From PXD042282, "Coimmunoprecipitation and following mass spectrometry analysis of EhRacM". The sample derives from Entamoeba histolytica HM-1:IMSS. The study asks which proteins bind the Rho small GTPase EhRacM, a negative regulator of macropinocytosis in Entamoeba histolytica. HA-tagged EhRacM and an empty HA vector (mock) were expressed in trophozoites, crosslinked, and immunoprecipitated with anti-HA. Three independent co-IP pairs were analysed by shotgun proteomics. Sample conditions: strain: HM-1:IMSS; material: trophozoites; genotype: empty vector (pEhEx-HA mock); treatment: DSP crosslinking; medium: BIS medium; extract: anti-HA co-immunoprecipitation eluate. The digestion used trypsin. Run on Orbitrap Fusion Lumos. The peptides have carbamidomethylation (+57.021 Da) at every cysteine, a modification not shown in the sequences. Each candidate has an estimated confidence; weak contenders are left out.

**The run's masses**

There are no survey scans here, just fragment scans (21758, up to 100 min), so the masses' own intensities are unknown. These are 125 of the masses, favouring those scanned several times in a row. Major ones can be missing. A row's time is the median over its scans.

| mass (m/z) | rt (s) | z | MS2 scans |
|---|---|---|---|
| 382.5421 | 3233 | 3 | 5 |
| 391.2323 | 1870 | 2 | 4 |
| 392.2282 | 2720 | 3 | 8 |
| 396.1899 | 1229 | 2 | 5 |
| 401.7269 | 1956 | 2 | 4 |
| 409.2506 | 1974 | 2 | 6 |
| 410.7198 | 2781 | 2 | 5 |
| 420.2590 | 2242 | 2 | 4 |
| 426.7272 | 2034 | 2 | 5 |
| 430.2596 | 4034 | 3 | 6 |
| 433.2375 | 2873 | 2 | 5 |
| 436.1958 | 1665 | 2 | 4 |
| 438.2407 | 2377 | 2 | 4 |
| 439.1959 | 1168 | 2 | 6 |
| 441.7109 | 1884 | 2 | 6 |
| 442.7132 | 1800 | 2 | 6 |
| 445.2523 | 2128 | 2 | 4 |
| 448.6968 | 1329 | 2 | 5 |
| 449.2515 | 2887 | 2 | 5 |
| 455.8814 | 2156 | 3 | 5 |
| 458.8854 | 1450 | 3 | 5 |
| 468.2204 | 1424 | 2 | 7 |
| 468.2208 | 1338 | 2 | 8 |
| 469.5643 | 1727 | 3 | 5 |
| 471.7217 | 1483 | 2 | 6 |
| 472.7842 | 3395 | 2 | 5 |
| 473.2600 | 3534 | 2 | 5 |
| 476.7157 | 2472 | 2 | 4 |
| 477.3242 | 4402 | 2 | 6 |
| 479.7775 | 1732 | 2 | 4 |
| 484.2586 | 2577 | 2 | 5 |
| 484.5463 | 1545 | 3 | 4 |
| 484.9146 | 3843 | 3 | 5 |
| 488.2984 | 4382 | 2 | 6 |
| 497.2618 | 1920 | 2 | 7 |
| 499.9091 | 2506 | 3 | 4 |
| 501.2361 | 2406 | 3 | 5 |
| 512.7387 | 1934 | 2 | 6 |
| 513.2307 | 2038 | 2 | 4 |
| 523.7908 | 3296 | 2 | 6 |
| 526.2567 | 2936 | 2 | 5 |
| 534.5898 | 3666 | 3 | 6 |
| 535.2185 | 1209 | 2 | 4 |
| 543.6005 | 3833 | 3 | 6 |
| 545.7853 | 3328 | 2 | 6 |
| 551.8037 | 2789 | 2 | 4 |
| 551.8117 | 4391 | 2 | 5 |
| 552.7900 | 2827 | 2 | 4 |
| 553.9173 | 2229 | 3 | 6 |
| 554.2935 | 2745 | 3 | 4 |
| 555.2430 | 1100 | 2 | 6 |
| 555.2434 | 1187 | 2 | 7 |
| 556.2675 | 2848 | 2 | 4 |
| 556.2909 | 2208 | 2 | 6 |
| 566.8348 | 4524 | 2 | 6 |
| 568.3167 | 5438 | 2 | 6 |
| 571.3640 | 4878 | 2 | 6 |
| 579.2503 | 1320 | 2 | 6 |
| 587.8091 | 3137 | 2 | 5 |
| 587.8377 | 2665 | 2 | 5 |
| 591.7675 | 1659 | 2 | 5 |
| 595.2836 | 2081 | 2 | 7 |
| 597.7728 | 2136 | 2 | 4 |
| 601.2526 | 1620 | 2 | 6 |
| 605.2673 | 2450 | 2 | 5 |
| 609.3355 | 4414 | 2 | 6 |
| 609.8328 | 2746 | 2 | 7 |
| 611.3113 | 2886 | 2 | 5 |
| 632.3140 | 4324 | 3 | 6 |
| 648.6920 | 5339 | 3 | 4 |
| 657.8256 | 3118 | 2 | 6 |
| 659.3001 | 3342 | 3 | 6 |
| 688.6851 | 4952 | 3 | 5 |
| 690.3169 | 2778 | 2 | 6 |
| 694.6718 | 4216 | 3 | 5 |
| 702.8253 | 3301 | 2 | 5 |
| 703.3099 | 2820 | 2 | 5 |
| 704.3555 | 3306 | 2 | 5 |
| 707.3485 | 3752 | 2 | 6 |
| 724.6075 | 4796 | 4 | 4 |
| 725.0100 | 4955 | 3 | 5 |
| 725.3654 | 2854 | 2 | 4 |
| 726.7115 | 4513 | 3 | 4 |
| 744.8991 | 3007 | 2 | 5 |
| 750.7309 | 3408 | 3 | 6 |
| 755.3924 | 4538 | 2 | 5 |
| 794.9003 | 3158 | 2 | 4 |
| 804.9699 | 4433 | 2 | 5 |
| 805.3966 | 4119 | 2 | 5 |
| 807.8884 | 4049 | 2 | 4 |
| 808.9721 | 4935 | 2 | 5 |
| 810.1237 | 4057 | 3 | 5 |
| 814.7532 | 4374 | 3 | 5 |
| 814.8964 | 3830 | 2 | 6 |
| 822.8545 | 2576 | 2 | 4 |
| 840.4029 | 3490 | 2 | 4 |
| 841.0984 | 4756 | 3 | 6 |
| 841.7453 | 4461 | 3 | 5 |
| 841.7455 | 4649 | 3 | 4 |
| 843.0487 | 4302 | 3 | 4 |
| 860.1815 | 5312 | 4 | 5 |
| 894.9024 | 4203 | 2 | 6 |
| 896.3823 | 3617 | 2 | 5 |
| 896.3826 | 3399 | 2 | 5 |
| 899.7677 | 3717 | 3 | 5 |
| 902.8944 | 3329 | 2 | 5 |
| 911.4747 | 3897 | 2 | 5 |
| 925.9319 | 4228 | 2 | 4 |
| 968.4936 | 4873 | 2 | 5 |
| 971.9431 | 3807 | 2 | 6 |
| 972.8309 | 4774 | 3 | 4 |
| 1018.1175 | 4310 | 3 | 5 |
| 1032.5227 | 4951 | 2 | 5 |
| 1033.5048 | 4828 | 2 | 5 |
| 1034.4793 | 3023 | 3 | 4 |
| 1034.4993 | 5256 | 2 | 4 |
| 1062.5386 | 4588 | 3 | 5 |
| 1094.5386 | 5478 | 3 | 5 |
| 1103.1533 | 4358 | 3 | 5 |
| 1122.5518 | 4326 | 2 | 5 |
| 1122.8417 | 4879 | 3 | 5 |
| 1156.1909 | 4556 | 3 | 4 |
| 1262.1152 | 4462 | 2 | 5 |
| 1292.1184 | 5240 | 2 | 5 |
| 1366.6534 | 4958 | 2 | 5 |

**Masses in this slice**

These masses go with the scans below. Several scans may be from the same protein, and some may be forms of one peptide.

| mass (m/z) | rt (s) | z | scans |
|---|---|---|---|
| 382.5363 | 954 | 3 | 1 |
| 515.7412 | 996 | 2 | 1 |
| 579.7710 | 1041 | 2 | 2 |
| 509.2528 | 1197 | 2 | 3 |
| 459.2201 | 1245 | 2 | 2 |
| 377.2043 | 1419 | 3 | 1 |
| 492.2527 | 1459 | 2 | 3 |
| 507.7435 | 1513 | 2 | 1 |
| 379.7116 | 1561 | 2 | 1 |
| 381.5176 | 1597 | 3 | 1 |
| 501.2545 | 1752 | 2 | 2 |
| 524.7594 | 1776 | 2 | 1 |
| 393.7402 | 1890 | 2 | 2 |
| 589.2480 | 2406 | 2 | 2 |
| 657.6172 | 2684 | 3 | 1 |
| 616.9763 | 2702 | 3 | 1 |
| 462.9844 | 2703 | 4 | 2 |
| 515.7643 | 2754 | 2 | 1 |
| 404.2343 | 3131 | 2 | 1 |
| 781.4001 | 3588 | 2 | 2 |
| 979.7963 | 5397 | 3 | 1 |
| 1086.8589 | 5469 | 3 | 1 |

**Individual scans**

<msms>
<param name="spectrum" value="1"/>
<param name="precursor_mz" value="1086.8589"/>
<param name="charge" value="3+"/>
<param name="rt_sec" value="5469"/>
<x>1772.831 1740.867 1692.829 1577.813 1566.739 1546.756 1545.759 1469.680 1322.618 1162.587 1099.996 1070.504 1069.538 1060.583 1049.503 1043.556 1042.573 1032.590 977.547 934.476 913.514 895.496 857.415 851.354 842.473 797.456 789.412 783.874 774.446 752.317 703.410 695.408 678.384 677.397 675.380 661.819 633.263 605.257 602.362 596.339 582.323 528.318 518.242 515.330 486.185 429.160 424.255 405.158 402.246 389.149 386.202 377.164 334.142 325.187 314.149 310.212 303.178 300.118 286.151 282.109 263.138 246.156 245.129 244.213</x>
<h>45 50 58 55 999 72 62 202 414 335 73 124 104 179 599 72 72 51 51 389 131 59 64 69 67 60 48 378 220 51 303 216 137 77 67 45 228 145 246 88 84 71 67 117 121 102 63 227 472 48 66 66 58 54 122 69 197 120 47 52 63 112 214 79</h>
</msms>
Best match: LGTNPLVFAFPSDEGFPFCLDCATSIVQR [almost certain, 99%]
Peaks accounted for:
mz,ion
245.129,FP internal
282.109,PSD-H2O internal
286.151,y2-NH3
300.118,PSD internal
303.178,y2
310.212,PLV internal
325.187,NPL internal
334.142,EGF internal
386.202,b4
389.149,CLD internal
402.246,y3
405.158,PFC internal
424.255,NPLV internal
429.160,PSDE internal
486.185,PSDEG internal
515.330,y4
518.242,PFCL internal
528.318,PLVFA internal
596.339,b6
602.362,y5
661.819,y11²⁺
677.397,b7-H2O
678.384,b7-NH3
695.408,b7
703.410,y6
774.446,y7
783.874,y13²⁺
842.473,b8
857.415,y14²⁺
895.496,b9-H2O
913.514,b9
934.476,y8
1032.590,a10
1042.573,b10-H2O
1043.556,b10-NH3
1049.503,y9
1060.583,b10
1099.996,y19²⁺
1162.587,y10
1322.618,y11
1469.680,y12
1545.759,b15
1546.756,b15 13C
1566.739,y13
1692.829,b16

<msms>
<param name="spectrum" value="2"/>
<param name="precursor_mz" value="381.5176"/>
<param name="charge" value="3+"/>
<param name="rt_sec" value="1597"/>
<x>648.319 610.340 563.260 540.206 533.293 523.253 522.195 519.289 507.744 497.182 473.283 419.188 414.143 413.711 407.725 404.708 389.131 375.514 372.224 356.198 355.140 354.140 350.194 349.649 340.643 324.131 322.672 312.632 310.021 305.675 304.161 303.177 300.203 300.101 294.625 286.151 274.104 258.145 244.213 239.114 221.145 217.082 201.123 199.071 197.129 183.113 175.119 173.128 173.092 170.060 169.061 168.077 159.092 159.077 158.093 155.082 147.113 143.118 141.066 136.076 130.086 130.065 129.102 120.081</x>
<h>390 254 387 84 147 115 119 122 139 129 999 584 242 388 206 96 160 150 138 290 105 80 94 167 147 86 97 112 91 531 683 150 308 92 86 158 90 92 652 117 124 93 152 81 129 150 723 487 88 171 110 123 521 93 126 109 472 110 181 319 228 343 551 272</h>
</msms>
Best match: QGMDTHGIQR [almost certain, 99%]
Peaks accounted for:
mz,ion
158.093,a2
168.077,b2-H2O
169.061,b2-NH3
175.119,y1
286.151,y2-NH3
300.101,b3-NH3
303.177,y2
305.675,y5²⁺
354.140,DTH internal
355.140,b7-H2O²⁺
356.198,y6²⁺
375.514,precursor-H2O³⁺
404.708,y7-H2O²⁺
413.711,y7²⁺
414.143,b4-H2O
473.283,y4
507.744,y9²⁺
610.340,y5

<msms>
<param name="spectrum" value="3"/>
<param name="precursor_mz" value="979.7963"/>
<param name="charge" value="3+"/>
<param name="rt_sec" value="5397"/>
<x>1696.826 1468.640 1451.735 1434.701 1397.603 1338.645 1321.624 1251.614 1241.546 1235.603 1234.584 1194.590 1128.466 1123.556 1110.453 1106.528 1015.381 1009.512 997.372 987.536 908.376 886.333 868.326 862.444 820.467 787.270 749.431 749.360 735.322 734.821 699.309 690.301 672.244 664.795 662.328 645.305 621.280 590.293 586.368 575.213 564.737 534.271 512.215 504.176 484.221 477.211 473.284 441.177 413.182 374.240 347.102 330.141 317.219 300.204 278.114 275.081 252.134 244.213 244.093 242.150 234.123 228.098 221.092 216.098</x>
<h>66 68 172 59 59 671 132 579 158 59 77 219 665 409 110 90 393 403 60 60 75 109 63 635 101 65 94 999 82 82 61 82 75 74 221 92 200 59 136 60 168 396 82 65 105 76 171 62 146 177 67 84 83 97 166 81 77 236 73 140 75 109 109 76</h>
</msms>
Best match: GYGYACDVEILSSALSGANFLSQCGGLK [almost certain, 99%]
Peaks accounted for:
mz,ion
216.098,SQ internal
221.092,b2
275.081,CGG internal
278.114,b3
317.219,y3
330.141,SGAN internal
347.102,ACD internal
374.240,y4
413.182,a4
441.177,b4
484.221,a5
504.176,CDVE internal
512.215,b5
534.271,y5
645.305,y6-NH3
662.328,y6
672.244,b6
749.360,y7
787.270,b7
862.444,y8
868.326,b8-H2O
886.333,b8
997.372,b9-H2O
1009.512,y9
1015.381,b9
1106.528,y10-NH3
1110.453,b10-H2O
1123.556,y10
1128.466,b10
1194.590,y11
1234.584,y12-NH3
1241.546,b11
1251.614,y12
1321.624,y13-NH3
1338.645,y13
1397.603,b13-H2O
1434.701,y14-NH3
1451.735,y14
1468.640,b14-H2O
1696.826,y17

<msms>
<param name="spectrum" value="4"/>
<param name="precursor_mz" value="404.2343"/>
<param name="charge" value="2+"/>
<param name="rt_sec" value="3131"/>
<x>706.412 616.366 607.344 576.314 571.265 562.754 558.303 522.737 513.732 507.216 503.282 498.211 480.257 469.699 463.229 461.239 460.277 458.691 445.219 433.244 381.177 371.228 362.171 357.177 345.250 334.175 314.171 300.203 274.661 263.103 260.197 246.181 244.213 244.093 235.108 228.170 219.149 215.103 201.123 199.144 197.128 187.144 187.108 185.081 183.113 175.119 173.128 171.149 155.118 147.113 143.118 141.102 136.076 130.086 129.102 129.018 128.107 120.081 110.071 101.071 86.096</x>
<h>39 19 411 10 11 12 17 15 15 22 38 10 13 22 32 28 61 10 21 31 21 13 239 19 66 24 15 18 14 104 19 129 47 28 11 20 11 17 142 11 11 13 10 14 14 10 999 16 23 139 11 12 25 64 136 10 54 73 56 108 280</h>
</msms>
Best match: TVFDVVK [almost certain, 99%]
Peaks accounted for:
mz,ion
120.081,immonium F
129.102,y1-H2O
130.086,y1-NH3
147.113,y1
171.149,VV-CO internal
173.128,a2
183.113,b2-H2O
187.108,DV-CO internal
199.144,VV internal
201.123,b2
215.103,DV internal
228.170,y2-H2O
235.108,FD-CO internal
246.181,y2
263.103,FD internal
314.171,DVV internal
345.250,y3
362.171,VFD internal
460.277,y4
461.239,VFDV internal
607.344,y5
706.412,y6

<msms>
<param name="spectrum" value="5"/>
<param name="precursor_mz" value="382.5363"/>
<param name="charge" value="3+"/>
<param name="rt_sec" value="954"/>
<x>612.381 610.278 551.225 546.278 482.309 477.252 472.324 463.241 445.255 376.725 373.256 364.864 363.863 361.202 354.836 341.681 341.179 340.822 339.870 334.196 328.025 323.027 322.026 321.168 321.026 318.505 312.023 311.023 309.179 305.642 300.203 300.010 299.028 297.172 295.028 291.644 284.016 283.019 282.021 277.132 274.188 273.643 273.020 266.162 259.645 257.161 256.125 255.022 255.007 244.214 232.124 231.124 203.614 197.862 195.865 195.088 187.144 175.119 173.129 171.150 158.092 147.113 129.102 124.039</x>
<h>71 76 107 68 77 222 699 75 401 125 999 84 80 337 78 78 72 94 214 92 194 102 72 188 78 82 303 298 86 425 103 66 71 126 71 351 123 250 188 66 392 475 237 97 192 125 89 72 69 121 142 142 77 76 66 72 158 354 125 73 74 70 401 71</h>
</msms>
Best match: KHGM[+15.9949]GM[+15.9949]VVVR [almost certain, 99%]
Peaks accounted for:
mz,ion
158.092,y1-NH3
175.119,y1
257.161,y2-NH3
266.162,b2
274.188,y2
361.202,precursor-CH4SO³⁺
373.256,y3
463.241,b5-CH4SO
472.324,y4
610.278,b6-CH4SO
612.381,y6-CH4SO

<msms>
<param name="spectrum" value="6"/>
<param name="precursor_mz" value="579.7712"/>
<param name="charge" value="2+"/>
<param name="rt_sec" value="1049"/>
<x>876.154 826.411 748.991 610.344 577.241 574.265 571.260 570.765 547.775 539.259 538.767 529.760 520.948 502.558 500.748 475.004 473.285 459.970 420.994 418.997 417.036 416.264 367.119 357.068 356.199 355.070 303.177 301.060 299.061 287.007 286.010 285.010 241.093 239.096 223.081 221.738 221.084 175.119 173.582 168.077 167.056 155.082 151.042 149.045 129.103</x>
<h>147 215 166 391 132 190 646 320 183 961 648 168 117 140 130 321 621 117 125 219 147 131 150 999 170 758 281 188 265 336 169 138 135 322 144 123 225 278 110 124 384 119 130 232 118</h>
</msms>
Relative to scan 2, the neutral mass is about 16.00 Da heavier. Recurring here: scan 2's y1, y2, y4, y5 and y6²⁺.
Best match: QGM[+15.9949]DTHGIQR [almost certain, 99%]
Peaks accounted for:
mz,ion
168.077,b2-H2O
175.119,y1
303.177,y2
356.199,y6²⁺
416.264,y3
473.285,y4
547.775,precursor-CH4SO²⁺
570.765,precursor-H2O²⁺
571.260,precursor-NH3²⁺
610.344,y5
826.411,y7

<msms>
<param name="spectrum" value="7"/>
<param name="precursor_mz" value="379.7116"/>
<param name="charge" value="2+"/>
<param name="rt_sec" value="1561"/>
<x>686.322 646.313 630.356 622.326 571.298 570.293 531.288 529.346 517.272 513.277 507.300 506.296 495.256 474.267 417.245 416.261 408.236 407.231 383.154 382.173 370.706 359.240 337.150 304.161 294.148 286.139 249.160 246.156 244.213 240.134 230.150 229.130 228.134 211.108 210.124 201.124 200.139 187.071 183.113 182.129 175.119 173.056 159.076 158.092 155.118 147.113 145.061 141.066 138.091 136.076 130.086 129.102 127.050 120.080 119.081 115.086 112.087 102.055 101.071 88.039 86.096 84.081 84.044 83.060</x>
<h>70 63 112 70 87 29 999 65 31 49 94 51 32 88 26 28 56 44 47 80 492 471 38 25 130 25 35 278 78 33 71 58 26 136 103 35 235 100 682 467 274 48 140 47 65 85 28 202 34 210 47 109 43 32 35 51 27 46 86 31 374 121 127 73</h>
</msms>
Best match: QVGDIAR [almost certain, 99%]
Peaks accounted for:
mz,ion
84.044,immonium Q-NH3
86.096,immonium L/I
88.039,immonium D
101.071,a1
112.087,immonium R-NH3
145.061,GD-CO internal
158.092,y1-NH3
173.056,GD internal
175.119,y1
200.139,a2
210.124,b2-H2O
211.108,b2-NH3
228.134,b2
229.130,y2-NH3
246.156,y2
286.139,GDI internal
359.240,y3
370.706,precursor-H2O²⁺
382.173,b4-H2O
383.154,b4-NH3
474.267,y4
495.256,b5-H2O
531.288,y5
630.356,y6

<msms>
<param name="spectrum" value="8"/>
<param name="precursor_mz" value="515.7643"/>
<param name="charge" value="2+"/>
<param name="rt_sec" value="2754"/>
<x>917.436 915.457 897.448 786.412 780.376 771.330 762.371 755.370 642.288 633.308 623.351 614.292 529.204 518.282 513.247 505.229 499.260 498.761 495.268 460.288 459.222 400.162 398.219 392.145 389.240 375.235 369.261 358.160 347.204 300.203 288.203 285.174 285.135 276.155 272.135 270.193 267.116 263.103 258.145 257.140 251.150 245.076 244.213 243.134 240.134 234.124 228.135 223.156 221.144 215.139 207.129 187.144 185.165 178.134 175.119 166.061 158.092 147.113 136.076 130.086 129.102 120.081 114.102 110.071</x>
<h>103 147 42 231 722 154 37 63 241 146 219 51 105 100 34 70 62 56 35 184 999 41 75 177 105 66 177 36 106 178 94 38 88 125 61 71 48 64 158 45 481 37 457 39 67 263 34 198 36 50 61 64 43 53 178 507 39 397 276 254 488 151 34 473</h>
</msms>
Best match: IHFDELEK [almost certain, 99%]
Peaks accounted for:
mz,ion
110.071,immonium H
120.081,immonium F
129.102,y1-H2O
130.086,y1-NH3
147.113,y1
215.139,EL-CO internal
223.156,a2
243.134,EL internal
245.076,DE internal
251.150,b2
257.140,HF-CO internal
258.145,y2-H2O
263.103,FD internal
276.155,y2
285.135,HF internal
358.160,DEL internal
389.240,y3
392.145,FDE internal
398.219,b3
400.162,HFD internal
459.222,y7²⁺
505.229,FDEL internal
513.247,b4
518.282,y4
529.204,HFDE internal
614.292,a5
633.308,y5
642.288,b5
755.370,b6
762.371,y6-H2O
780.376,y6
917.436,y7

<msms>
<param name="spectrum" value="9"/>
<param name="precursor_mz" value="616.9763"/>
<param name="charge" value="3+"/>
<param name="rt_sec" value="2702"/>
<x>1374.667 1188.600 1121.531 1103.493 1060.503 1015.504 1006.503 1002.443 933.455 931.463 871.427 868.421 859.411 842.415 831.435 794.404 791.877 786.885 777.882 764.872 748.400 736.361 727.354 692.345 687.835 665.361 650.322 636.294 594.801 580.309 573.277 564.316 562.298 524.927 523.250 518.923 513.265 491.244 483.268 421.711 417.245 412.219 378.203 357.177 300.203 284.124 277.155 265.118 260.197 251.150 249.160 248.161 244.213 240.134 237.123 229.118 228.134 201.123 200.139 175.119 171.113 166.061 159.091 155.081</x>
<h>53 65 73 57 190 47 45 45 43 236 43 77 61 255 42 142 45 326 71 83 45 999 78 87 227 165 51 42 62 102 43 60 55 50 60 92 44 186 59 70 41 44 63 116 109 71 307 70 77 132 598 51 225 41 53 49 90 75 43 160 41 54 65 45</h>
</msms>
Best match: IYTPGEKEHETFLER [almost certain, 99%]
Peaks accounted for:
mz,ion
155.081,PG internal
175.119,y1
237.123,YT-CO internal
249.160,a2
265.118,YT internal
277.155,b2
284.124,PGE internal
378.203,b3
412.219,PGEK internal
417.245,y3
491.244,y12³⁺
524.927,y13³⁺
564.316,y4
594.801,y9²⁺
650.322,y10-H2O²⁺
665.361,y5
687.835,y11²⁺
727.354,y12-H2O²⁺
736.361,y12²⁺
764.872,b13-NH3²⁺
777.882,y13-H2O²⁺
786.885,y13²⁺
794.404,y6
859.411,y14-H2O²⁺
868.421,y14²⁺
931.463,y7
1060.503,y8
1188.600,y9
1374.667,y11

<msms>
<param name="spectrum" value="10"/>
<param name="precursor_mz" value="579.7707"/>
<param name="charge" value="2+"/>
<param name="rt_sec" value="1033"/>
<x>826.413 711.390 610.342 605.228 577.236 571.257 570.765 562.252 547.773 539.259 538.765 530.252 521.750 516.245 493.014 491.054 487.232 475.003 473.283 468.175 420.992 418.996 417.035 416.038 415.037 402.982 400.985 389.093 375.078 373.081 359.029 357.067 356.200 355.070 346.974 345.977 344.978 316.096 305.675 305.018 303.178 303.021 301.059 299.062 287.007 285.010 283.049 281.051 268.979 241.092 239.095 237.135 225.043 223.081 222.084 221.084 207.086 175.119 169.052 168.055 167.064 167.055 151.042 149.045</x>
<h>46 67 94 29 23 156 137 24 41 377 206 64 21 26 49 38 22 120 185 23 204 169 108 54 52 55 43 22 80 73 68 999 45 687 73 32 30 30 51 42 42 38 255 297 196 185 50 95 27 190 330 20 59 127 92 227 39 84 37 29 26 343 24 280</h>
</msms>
The same precursor as scan 6 and at about the same time. The peaks in common include that scan's y1, y2, y4, y5, y6²⁺ and y7.
Best match: QGM[+15.9949]DTHGIQR [highly likely, 90%]
Peaks accounted for:
mz,ion
175.119,y1
303.178,y2
305.675,y5²⁺
316.096,b3-NH3
356.200,y6²⁺
473.283,y4
487.232,y8²⁺
547.773,precursor-CH4SO²⁺
570.765,precursor-H2O²⁺
571.257,precursor-NH3²⁺
610.342,y5
711.390,y6
826.413,y7

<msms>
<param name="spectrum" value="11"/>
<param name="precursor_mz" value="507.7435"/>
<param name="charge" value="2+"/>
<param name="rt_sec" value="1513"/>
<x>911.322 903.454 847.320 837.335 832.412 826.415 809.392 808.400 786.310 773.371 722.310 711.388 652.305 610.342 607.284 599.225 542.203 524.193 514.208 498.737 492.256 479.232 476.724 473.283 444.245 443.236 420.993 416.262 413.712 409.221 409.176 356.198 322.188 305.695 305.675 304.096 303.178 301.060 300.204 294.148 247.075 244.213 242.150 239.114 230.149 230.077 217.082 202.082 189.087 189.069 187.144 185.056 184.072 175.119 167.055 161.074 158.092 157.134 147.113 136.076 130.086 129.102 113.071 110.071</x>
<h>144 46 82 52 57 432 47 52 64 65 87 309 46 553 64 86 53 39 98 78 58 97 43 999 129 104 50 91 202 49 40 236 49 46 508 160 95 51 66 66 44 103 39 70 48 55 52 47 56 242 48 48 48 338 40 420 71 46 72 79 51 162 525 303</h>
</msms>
Against scan 2, the neutral mass is about 128.06 Da lighter. Recurring here: that scan's y1, y2, y4, y5, y5²⁺, y6²⁺ and y7²⁺.
Best match: GMDTHGIQR [almost certain, 99%]
Peaks accounted for:
mz,ion
110.071,immonium H
158.092,y1-NH3
161.074,a2
175.119,y1
189.069,b2
189.087,DT-CO internal
217.082,DT internal
239.114,TH internal
242.150,IQ internal
247.075,MD internal
303.178,y2
304.096,b3
305.675,y5²⁺
356.198,y6²⁺
409.221,THGI internal
413.712,y7²⁺
416.262,y3
473.283,y4
479.232,y8²⁺
498.737,precursor-H2O²⁺
514.208,a5
524.193,b5-H2O
542.203,b5
599.225,b6
610.342,y5
711.388,y6
808.400,y7-H2O
809.392,y7-NH3
826.415,y7

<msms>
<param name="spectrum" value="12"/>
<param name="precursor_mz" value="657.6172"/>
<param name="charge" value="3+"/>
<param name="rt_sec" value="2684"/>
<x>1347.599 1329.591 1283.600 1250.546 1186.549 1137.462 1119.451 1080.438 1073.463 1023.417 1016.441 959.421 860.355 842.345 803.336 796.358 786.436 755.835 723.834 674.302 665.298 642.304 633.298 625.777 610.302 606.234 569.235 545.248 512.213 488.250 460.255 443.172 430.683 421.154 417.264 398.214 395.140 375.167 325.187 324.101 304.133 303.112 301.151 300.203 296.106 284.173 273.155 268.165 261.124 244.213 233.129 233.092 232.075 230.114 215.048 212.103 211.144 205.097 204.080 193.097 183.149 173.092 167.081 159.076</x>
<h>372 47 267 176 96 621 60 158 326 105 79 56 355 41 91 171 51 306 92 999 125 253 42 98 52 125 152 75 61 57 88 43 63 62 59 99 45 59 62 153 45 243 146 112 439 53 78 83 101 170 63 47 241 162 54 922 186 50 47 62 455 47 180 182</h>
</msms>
Best match: GTAACYPLGGYGEEM[+15.9949]GGHK [almost certain, 99%]
Peaks accounted for:
mz,ion
159.076,b2
173.092,TA internal
183.149,PL-CO internal
204.080,AC-CO internal
211.144,PL internal
212.103,b3-H2O
230.114,b3
232.075,AC internal
233.129,YP-CO internal
261.124,YP internal
268.165,PLG internal
273.155,a4
284.173,y2
296.106,CY-CO internal
301.151,b4
303.112,AAC internal
324.101,CY internal
325.187,PLGG internal
395.140,ACY internal
398.214,y4
421.154,CYP internal
430.683,y8²⁺
443.172,b5-H2O
488.250,PLGGY internal
512.213,y9²⁺
545.248,y5
569.235,y11²⁺
606.234,b6-H2O
625.777,y12²⁺
665.298,y13-H2O²⁺
723.834,y14-CH4SO²⁺
755.835,y14²⁺
796.358,y8-CH4SO
803.336,y7
842.345,y8-H2O
860.355,y8
959.421,y9-CH4SO
1016.441,y10-CH4SO
1023.417,y9
1073.463,y11-CH4SO
1080.438,y10
1119.451,y11-H2O
1137.462,y11
1186.549,y12-CH4SO
1250.546,y12
1283.600,y13-CH4SO
1329.591,y13-H2O
1347.599,y13

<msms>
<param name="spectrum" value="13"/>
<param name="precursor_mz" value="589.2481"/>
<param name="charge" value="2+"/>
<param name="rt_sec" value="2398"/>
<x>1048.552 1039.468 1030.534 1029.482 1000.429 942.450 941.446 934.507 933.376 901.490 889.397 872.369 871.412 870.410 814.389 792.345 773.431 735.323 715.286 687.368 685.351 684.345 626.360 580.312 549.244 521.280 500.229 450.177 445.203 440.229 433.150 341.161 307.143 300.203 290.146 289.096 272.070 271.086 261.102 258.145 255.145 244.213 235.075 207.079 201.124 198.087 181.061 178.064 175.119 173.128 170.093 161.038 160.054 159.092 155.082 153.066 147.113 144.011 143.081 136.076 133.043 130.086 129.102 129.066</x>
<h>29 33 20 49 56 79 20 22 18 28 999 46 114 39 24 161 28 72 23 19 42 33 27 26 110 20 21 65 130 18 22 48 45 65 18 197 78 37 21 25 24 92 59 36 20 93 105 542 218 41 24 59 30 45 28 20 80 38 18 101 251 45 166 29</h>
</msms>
Best match: CQPGWVCDR [almost certain, 99%]
Peaks accounted for:
mz,ion
133.043,a1
155.082,PG internal
159.092,immonium W
175.119,y1
261.102,a2
271.086,b2-H2O
272.070,b2-NH3
289.096,b2
290.146,y2
341.161,PGW internal
433.150,y3-NH3
440.229,PGWV internal
445.203,y7²⁺
450.177,y3
500.229,y8-H2O²⁺
549.244,y4
715.286,PGWVCD internal
735.323,y5
792.345,y6
872.369,y7-NH3
889.397,y7
1000.429,y8-NH3
Probably mixed in: M[+15.9949]SAGEYQFAR/2 at m/z 588.26, with b2 235.075, y4 521.280, y5 684.345, y7 870.410, y8 941.446

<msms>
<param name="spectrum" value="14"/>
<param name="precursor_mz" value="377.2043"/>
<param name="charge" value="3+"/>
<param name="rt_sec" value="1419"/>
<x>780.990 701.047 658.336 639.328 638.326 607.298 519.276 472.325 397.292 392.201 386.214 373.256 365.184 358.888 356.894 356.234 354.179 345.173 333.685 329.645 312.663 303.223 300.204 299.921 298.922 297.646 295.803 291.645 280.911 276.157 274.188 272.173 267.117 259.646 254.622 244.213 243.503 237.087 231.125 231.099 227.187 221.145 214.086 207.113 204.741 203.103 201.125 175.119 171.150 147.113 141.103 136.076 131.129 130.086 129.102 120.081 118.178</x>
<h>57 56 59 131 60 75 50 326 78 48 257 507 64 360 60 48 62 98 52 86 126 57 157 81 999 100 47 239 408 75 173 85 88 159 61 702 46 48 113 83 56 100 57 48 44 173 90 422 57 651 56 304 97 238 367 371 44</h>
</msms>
Compared with scan 5, this peptide measures about 16.00 Da lighter. The peaks in common include scan 5's y1, y2, y3 and y4.
Best match: KHGMGM[+15.9949]VVVR [about even, 50%]; or KHGM[+15.9949]GMVVVR [less likely, 35%]
Peaks accounted for, taking the likeliest candidate:
mz,ion
175.119,y1
274.188,y2
329.645,b6²⁺
373.256,y3
472.325,y4

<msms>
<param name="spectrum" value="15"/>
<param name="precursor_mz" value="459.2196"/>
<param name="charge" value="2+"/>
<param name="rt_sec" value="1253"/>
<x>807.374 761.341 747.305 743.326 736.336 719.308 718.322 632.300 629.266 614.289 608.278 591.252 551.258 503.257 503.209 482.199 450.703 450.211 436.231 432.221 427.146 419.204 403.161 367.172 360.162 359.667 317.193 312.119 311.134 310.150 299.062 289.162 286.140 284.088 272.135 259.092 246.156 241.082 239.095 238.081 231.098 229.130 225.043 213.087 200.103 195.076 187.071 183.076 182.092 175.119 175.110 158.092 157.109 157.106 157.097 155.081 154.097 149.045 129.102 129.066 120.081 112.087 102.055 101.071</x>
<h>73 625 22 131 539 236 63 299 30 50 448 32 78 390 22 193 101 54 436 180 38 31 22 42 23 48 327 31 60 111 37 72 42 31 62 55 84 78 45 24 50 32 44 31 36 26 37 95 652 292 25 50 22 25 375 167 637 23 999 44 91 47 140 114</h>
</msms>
Best match: GVEEADAAR [almost certain, 99%]
Peaks accounted for:
mz,ion
102.055,immonium E
112.087,immonium R-NH3
129.102,a2
157.097,b2
157.109,y1-H2O
158.092,y1-NH3
175.119,y1
187.071,AD internal
229.130,y2-NH3
231.098,EE-CO internal
241.082,EE-H2O internal
246.156,y2
259.092,EE internal
286.140,b3
317.193,y3
432.221,y4
450.211,precursor-H2O²⁺
450.703,precursor-NH3²⁺
503.257,y5
614.289,y6-H2O
632.300,y6
743.326,b8
761.341,y7

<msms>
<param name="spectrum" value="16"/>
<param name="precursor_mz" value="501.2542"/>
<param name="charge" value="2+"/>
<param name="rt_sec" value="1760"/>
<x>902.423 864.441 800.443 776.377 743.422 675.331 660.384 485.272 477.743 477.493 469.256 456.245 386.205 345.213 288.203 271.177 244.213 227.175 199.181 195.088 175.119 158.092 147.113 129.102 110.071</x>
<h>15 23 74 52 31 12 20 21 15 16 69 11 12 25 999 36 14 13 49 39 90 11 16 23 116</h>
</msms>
Best match: HGM[+15.9949]GMVVVR [highly likely, 95%]
Peaks accounted for:
mz,ion
110.071,immonium H
158.092,y1-NH3
175.119,y1
195.088,b2
469.256,precursor-CH4SO²⁺
660.384,y6
743.422,y7-CH4SO
800.443,y8-CH4SO
864.441,y8

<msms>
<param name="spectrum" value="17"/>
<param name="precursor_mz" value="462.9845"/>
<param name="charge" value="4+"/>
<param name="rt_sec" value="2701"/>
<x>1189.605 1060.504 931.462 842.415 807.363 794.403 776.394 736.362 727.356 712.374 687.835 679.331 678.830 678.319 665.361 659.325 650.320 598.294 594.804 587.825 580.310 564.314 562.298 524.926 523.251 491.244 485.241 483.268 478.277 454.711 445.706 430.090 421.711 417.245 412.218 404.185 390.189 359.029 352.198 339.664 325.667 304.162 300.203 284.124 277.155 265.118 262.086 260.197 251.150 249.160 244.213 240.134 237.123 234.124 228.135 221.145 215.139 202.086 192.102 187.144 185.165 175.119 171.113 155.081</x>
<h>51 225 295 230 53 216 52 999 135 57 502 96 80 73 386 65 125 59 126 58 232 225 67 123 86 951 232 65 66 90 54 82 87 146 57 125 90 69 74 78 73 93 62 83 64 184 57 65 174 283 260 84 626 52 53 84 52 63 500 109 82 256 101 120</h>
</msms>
Same neutral mass as scan 9, at another charge and at about the same time. Shared peaks include scan 9's y6, y7, y8, y9²⁺, y11²⁺, y12²⁺, y12³⁺ and y13³⁺.
Best match: IYTPGEKEHETFLER [almost certain, 99%]
Peaks accounted for:
mz,ion
155.081,PG internal
175.119,y1
237.123,YT-CO internal
249.160,a2
265.118,YT internal
277.155,b2
284.124,PGE internal
304.162,y2
412.218,PGEK internal
417.245,y3
491.244,y12³⁺
524.926,y13³⁺
564.314,y4
594.804,y9²⁺
650.320,y10-H2O²⁺
659.325,y10²⁺
665.361,y5
678.319,PGEKEH internal
678.830,y11-H2O²⁺
679.331,y11-H2O²⁺ 13C
687.835,y11²⁺
727.356,y12-H2O²⁺
736.362,y12²⁺
776.394,y6-H2O
794.403,y6
931.462,y7
1060.504,y8

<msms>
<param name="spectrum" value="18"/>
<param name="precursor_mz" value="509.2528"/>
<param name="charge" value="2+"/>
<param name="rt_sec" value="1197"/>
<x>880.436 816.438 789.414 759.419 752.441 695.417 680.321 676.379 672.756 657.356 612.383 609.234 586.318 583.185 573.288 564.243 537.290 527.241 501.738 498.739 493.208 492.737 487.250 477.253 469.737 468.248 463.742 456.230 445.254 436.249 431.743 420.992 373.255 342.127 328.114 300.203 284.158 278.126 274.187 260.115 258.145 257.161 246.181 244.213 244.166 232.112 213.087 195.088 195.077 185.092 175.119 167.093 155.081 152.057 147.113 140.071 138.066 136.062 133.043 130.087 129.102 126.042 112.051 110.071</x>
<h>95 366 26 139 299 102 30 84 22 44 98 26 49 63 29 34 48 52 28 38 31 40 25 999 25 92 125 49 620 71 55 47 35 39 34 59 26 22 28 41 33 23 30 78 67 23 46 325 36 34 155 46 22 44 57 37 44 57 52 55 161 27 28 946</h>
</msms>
Relative to scan 16, the neutral mass is about 16.00 Da heavier. Shared peaks include that scan's b2 and y1. Shifted by that mass: that scan's y6 to 676.379, y8 to 880.436.
Best match: HGM[+15.9949]GM[+15.9949]VVVR [almost certain, 99%]
Peaks accounted for:
mz,ion
110.071,immonium H
167.093,a2
175.119,y1
195.088,b2
257.161,y2-NH3
274.187,y2
278.126,b3-CH4SO
342.127,b3
373.255,y3
477.253,precursor-CH4SO²⁺
612.383,y6-CH4SO
676.379,y6
680.321,b7-CH4SO
759.419,y7-CH4SO
816.438,y8-CH4SO
880.436,y8

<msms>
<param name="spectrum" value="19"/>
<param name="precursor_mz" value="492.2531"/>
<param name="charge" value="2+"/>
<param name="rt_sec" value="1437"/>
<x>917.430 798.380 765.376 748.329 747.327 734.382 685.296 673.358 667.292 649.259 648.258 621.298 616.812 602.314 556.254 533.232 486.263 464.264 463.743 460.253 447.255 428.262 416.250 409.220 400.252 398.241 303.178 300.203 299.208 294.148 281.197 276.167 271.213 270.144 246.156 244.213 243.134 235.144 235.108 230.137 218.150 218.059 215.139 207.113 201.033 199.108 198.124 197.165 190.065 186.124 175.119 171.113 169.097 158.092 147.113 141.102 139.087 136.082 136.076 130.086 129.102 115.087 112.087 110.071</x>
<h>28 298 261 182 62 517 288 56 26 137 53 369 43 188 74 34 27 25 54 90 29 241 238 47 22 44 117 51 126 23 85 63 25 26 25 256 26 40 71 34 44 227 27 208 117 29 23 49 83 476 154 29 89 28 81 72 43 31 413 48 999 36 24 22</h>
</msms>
Best match: GKIEM[+15.9949]YAR [almost certain, 99%]
Peaks accounted for:
mz,ion
112.087,immonium R-NH3
136.076,immonium Y
158.092,y1-NH3
169.097,b2-NH3
175.119,y1
186.124,b2
246.156,y2
271.213,a3
281.197,b3-H2O
299.208,b3
409.220,y3
460.253,precursor-CH4SO²⁺
463.743,y7²⁺
556.254,y4
621.298,y5-CH4SO
667.292,y5-H2O
685.296,y5
734.382,y6-CH4SO
798.380,y6

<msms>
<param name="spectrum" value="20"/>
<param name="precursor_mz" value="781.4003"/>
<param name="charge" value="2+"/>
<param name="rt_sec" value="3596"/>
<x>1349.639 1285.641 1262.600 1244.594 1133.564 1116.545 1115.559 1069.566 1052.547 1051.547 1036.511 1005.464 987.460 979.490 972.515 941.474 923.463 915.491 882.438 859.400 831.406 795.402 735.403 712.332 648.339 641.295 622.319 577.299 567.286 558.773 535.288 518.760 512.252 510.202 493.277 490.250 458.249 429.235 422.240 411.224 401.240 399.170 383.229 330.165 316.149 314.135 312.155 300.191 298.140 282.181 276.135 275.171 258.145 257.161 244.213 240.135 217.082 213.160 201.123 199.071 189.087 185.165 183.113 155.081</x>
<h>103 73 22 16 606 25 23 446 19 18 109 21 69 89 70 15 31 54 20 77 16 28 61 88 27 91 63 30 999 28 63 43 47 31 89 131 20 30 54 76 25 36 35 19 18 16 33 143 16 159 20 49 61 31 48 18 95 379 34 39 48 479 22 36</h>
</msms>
Best match: VLSEPGPM[+15.9949]LEAFQK [almost certain, 99%]
Peaks accounted for:
mz,ion
155.081,PG internal
183.113,LS-H2O internal
185.165,a2
189.087,SE-CO internal
199.071,SE-H2O internal
201.123,LS internal
213.160,b2
217.082,SE internal
257.161,y2-H2O
258.145,y2-NH3
275.171,y2
276.135,FQ internal
282.181,b3-H2O
300.191,b3
312.155,LSE-H2O internal
314.135,SEP internal
330.165,LSE internal
399.170,PGPM[+15.9949] internal
401.240,a4
411.224,b4-H2O
422.240,y3
429.235,b4
458.249,y8-CH4SO²⁺
490.250,y8²⁺
493.277,y4
512.252,PGPM[+15.9949]L internal
518.760,y9²⁺
535.288,y10-CH4SO²⁺
558.773,y10-NH3²⁺
567.286,y10²⁺
622.319,y5
641.295,PGPM[+15.9949]LE internal
735.403,y6
882.438,y7
915.491,y8-CH4SO
972.515,y9-CH4SO
979.490,y8
1036.511,y9
1069.566,y10-CH4SO
1115.559,y10-H2O
1116.545,y10-NH3
1133.564,y10
1244.594,y11-H2O
1262.600,y11
1285.641,y12-CH4SO
1349.639,y12

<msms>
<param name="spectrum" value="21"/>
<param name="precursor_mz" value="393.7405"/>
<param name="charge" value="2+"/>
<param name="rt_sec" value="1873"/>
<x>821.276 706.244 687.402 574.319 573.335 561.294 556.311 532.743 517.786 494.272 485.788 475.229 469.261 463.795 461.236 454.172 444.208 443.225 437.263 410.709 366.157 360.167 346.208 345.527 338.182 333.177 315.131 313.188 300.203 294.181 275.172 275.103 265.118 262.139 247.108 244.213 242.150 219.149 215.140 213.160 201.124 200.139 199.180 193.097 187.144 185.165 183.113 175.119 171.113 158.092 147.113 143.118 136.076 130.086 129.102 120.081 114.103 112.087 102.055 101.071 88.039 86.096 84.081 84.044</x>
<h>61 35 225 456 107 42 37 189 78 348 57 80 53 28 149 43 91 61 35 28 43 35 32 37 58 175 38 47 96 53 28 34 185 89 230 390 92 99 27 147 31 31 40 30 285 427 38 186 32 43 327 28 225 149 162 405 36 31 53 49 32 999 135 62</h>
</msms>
Best match: VLIQADK [almost certain, 99%]
Peaks accounted for:
mz,ion
84.044,immonium Q-NH3
84.081,immonium K-NH3
86.096,immonium L/I
88.039,immonium D
101.071,immonium Q
129.102,y1-H2O
130.086,y1-NH3
147.113,y1
185.165,a2
213.160,b2
242.150,IQ internal
262.139,y2
313.188,IQA internal
315.131,QAD internal
333.177,y3
443.225,y4-H2O
444.208,y4-NH3
461.236,y4
556.311,y5-H2O
574.319,y5
687.402,y6

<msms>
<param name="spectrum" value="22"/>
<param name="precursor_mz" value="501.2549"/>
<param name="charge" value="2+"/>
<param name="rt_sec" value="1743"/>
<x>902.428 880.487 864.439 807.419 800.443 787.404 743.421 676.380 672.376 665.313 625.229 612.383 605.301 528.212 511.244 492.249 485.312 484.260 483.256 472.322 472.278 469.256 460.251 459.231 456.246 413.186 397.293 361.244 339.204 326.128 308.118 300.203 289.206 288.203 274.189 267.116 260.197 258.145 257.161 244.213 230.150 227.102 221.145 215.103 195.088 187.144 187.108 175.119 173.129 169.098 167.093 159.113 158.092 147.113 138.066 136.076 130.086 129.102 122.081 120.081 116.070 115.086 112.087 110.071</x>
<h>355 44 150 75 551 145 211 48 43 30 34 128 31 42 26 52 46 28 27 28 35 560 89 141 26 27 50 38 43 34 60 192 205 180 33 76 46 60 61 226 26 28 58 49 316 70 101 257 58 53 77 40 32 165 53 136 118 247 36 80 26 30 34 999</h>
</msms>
Same precursor as scan 16 and at about the same time. A modification may sit on another residue here, which would move the fragments between the two sites. Shared peaks include that scan's b2, y1 and y8.
Best match: HGMGM[+15.9949]VVVR [almost certain, 99%]
Peaks accounted for:
mz,ion
110.071,immonium H
112.087,immonium R-NH3
158.092,y1-NH3
167.093,a2
175.119,y1
195.088,b2
257.161,y2-NH3
274.189,y2
308.118,b3-H2O
326.128,b3
469.256,precursor-CH4SO²⁺
472.322,y4
492.249,precursor-H2O²⁺
612.383,y6-CH4SO
676.380,y6
743.421,y7-CH4SO
800.443,y8-CH4SO
807.419,y7
864.439,y8

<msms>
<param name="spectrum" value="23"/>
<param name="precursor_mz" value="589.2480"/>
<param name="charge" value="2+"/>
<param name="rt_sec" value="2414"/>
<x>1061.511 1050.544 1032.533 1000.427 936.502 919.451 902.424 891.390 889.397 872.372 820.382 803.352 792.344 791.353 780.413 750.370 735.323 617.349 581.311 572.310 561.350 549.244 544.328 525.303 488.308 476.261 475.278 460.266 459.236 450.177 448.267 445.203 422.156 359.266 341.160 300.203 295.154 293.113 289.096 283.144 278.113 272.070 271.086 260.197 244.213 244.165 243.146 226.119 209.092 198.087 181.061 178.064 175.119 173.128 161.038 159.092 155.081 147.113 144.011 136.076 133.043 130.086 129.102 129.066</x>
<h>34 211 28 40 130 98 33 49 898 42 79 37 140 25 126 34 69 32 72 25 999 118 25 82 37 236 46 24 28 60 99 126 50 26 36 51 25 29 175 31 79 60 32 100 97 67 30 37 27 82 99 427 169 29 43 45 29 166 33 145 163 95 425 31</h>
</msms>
The same precursor as scan 13 and at about the same time. Shared peaks include that scan's b2, y1, y3, y4, y5, y6, y7 and y7²⁺.
Best match: CQPGWVCDR [almost certain, 99%]
Peaks accounted for:
mz,ion
133.043,a1
159.092,immonium W
175.119,y1
271.086,b2-H2O
272.070,b2-NH3
289.096,b2
341.160,PGW internal
445.203,y7²⁺
450.177,y3
549.244,y4
735.323,y5
792.344,y6
872.372,y7-NH3
889.397,y7
1000.427,y8-NH3
Probably mixed in: KNGVYEEVLK/2 at m/z 589.82, with y1 147.113, b2 243.146, y2 260.197, y3 359.266, y4 488.308, y5 617.349, y6 780.413, b7 820.382, b8 919.451, y8 936.502, b9 1032.533, y9 1050.544

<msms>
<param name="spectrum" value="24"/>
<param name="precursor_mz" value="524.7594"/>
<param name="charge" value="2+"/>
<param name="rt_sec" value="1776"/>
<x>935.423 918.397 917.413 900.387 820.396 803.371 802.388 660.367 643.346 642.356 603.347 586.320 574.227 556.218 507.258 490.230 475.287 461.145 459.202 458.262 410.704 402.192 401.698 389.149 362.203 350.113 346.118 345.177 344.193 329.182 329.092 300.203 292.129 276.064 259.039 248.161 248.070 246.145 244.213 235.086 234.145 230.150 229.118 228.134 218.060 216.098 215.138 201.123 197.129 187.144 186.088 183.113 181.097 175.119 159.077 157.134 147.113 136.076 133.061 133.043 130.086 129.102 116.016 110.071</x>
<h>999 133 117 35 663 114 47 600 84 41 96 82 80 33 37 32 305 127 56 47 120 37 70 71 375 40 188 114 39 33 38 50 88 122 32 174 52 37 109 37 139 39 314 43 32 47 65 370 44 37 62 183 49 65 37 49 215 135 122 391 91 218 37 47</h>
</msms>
Best match: IDCGQLNTK [almost certain, 99%]
Peaks accounted for:
mz,ion
129.102,y1-H2O
130.086,y1-NH3
133.043,immonium C(cam)
147.113,y1
186.088,GQ internal
201.123,a2
216.098,NT internal
218.060,CG internal
228.134,LN internal
229.118,b2
230.150,y2-H2O
248.070,DC-CO internal
248.161,y2
276.064,DC internal
329.182,LNT internal
344.193,y3-H2O
345.177,y3-NH3
346.118,CGQ internal
362.203,y3
389.149,b3
401.698,y7-H2O²⁺
402.192,y7-NH3²⁺
410.704,y7²⁺
458.262,y4-NH3
459.202,CGQL internal
461.145,DCGQ internal
475.287,y4
556.218,b5-H2O
574.227,b5
586.320,y5-NH3
603.347,y5
642.356,y6-H2O
643.346,y6-NH3
660.367,y6
802.388,y7-H2O
803.371,y7-NH3
820.396,y7
917.413,y8-H2O
918.397,y8-NH3
935.423,y8

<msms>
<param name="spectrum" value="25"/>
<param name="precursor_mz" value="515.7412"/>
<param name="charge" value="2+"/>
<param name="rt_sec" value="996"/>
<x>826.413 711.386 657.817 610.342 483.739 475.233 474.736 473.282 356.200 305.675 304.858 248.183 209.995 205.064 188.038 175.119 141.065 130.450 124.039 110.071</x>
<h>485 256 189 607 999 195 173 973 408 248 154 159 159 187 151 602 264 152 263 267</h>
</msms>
Compared with scan 11, this peptide measures about 16.00 Da heavier. Recurring here: scan 11's y1, y4, y5, y5²⁺, y6, y6²⁺ and y7. Shifted by that mass: that scan's b2 to 205.064.
Best match: GM[+15.9949]DTHGIQR [almost certain, 99%]
Peaks accounted for:
mz,ion
110.071,immonium H
141.065,b2-CH4SO
175.119,y1
205.064,b2
305.675,y5²⁺
356.200,y6²⁺
473.282,y4
483.739,precursor-CH4SO²⁺
610.342,y5
711.386,y6
826.413,y7

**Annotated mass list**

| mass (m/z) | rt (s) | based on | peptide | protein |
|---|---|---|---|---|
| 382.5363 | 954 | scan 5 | KHGM[+15.9949]GM[+15.9949]VVVR | Malate dehydrogenase, putative (C4LV07) |
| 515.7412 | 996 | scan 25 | GM[+15.9949]DTHGIQR | Malate dehydrogenase, putative (C4LV07) |
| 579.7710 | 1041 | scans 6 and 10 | QGM[+15.9949]DTHGIQR | Malate dehydrogenase, putative (C4LV07) |
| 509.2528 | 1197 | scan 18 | HGM[+15.9949]GM[+15.9949]VVVR | Malate dehydrogenase, putative (C4LV07) |
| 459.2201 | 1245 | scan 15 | GVEEADAAR | Malate dehydrogenase, putative (C4LV07) |
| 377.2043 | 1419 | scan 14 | KHGMGM[+15.9949]VVVR (site uncertain) | Malate dehydrogenase, putative (C4LV07) |
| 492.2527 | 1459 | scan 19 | GKIEM[+15.9949]YAR | Malate dehydrogenase, putative (C4LV07) |
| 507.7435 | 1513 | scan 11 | GMDTHGIQR | Malate dehydrogenase, putative (C4LV07) |
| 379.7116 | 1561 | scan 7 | QVGDIAR | Malate dehydrogenase, putative (C4LV07) |
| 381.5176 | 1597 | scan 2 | QGMDTHGIQR | Malate dehydrogenase, putative (C4LV07) |
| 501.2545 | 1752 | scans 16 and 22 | HGMGM[+15.9949]VVVR | Malate dehydrogenase, putative (C4LV07) |
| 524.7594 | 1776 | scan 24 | IDCGQLNTK | Malate dehydrogenase, putative (C4LV07) |
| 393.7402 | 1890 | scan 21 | VLIQADK | Malate dehydrogenase, putative (C4LV07) |
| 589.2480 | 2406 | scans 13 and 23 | CQPGWVCDR | Malate dehydrogenase, putative (C4LV07) |
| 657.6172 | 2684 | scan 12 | GTAACYPLGGYGEEM[+15.9949]GGHK | Malate dehydrogenase, putative (C4LV07) |
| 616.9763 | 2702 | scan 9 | IYTPGEKEHETFLER | Malate dehydrogenase, putative (C4LV07) |
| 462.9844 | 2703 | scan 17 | IYTPGEKEHETFLER | Malate dehydrogenase, putative (C4LV07) |
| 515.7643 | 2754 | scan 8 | IHFDELEK | Malate dehydrogenase, putative (C4LV07) |
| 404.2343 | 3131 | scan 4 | TVFDVVK | Malate dehydrogenase, putative (C4LV07) |
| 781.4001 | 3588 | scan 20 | VLSEPGPM[+15.9949]LEAFQK | Malate dehydrogenase, putative (C4LV07) |
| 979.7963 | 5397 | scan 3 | GYGYACDVEILSSALSGANFLSQCGGLK | Malate dehydrogenase, putative (C4LV07) |
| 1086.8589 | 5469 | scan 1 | LGTNPLVFAFPSDEGFPFCLDCATSIVQR | Malate dehydrogenase, putative (C4LV07) |

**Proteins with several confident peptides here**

- Scans 1, 2, 3, 4, 5, 6, 7, 8, 9, 10, 11, 12, 13, 14, 15, 16, 17, 18, 19, 20, 21, 22, 23, 24 and 25: 17 peptides of Malate dehydrogenase, putative (EHI_092450, C4LV07). These scans cover residues 9-16, 26-34, 38-54, 63-78, 110-119, 161-197, 202-210, 214-274, 304-310 and 324-338 of its 370 residues.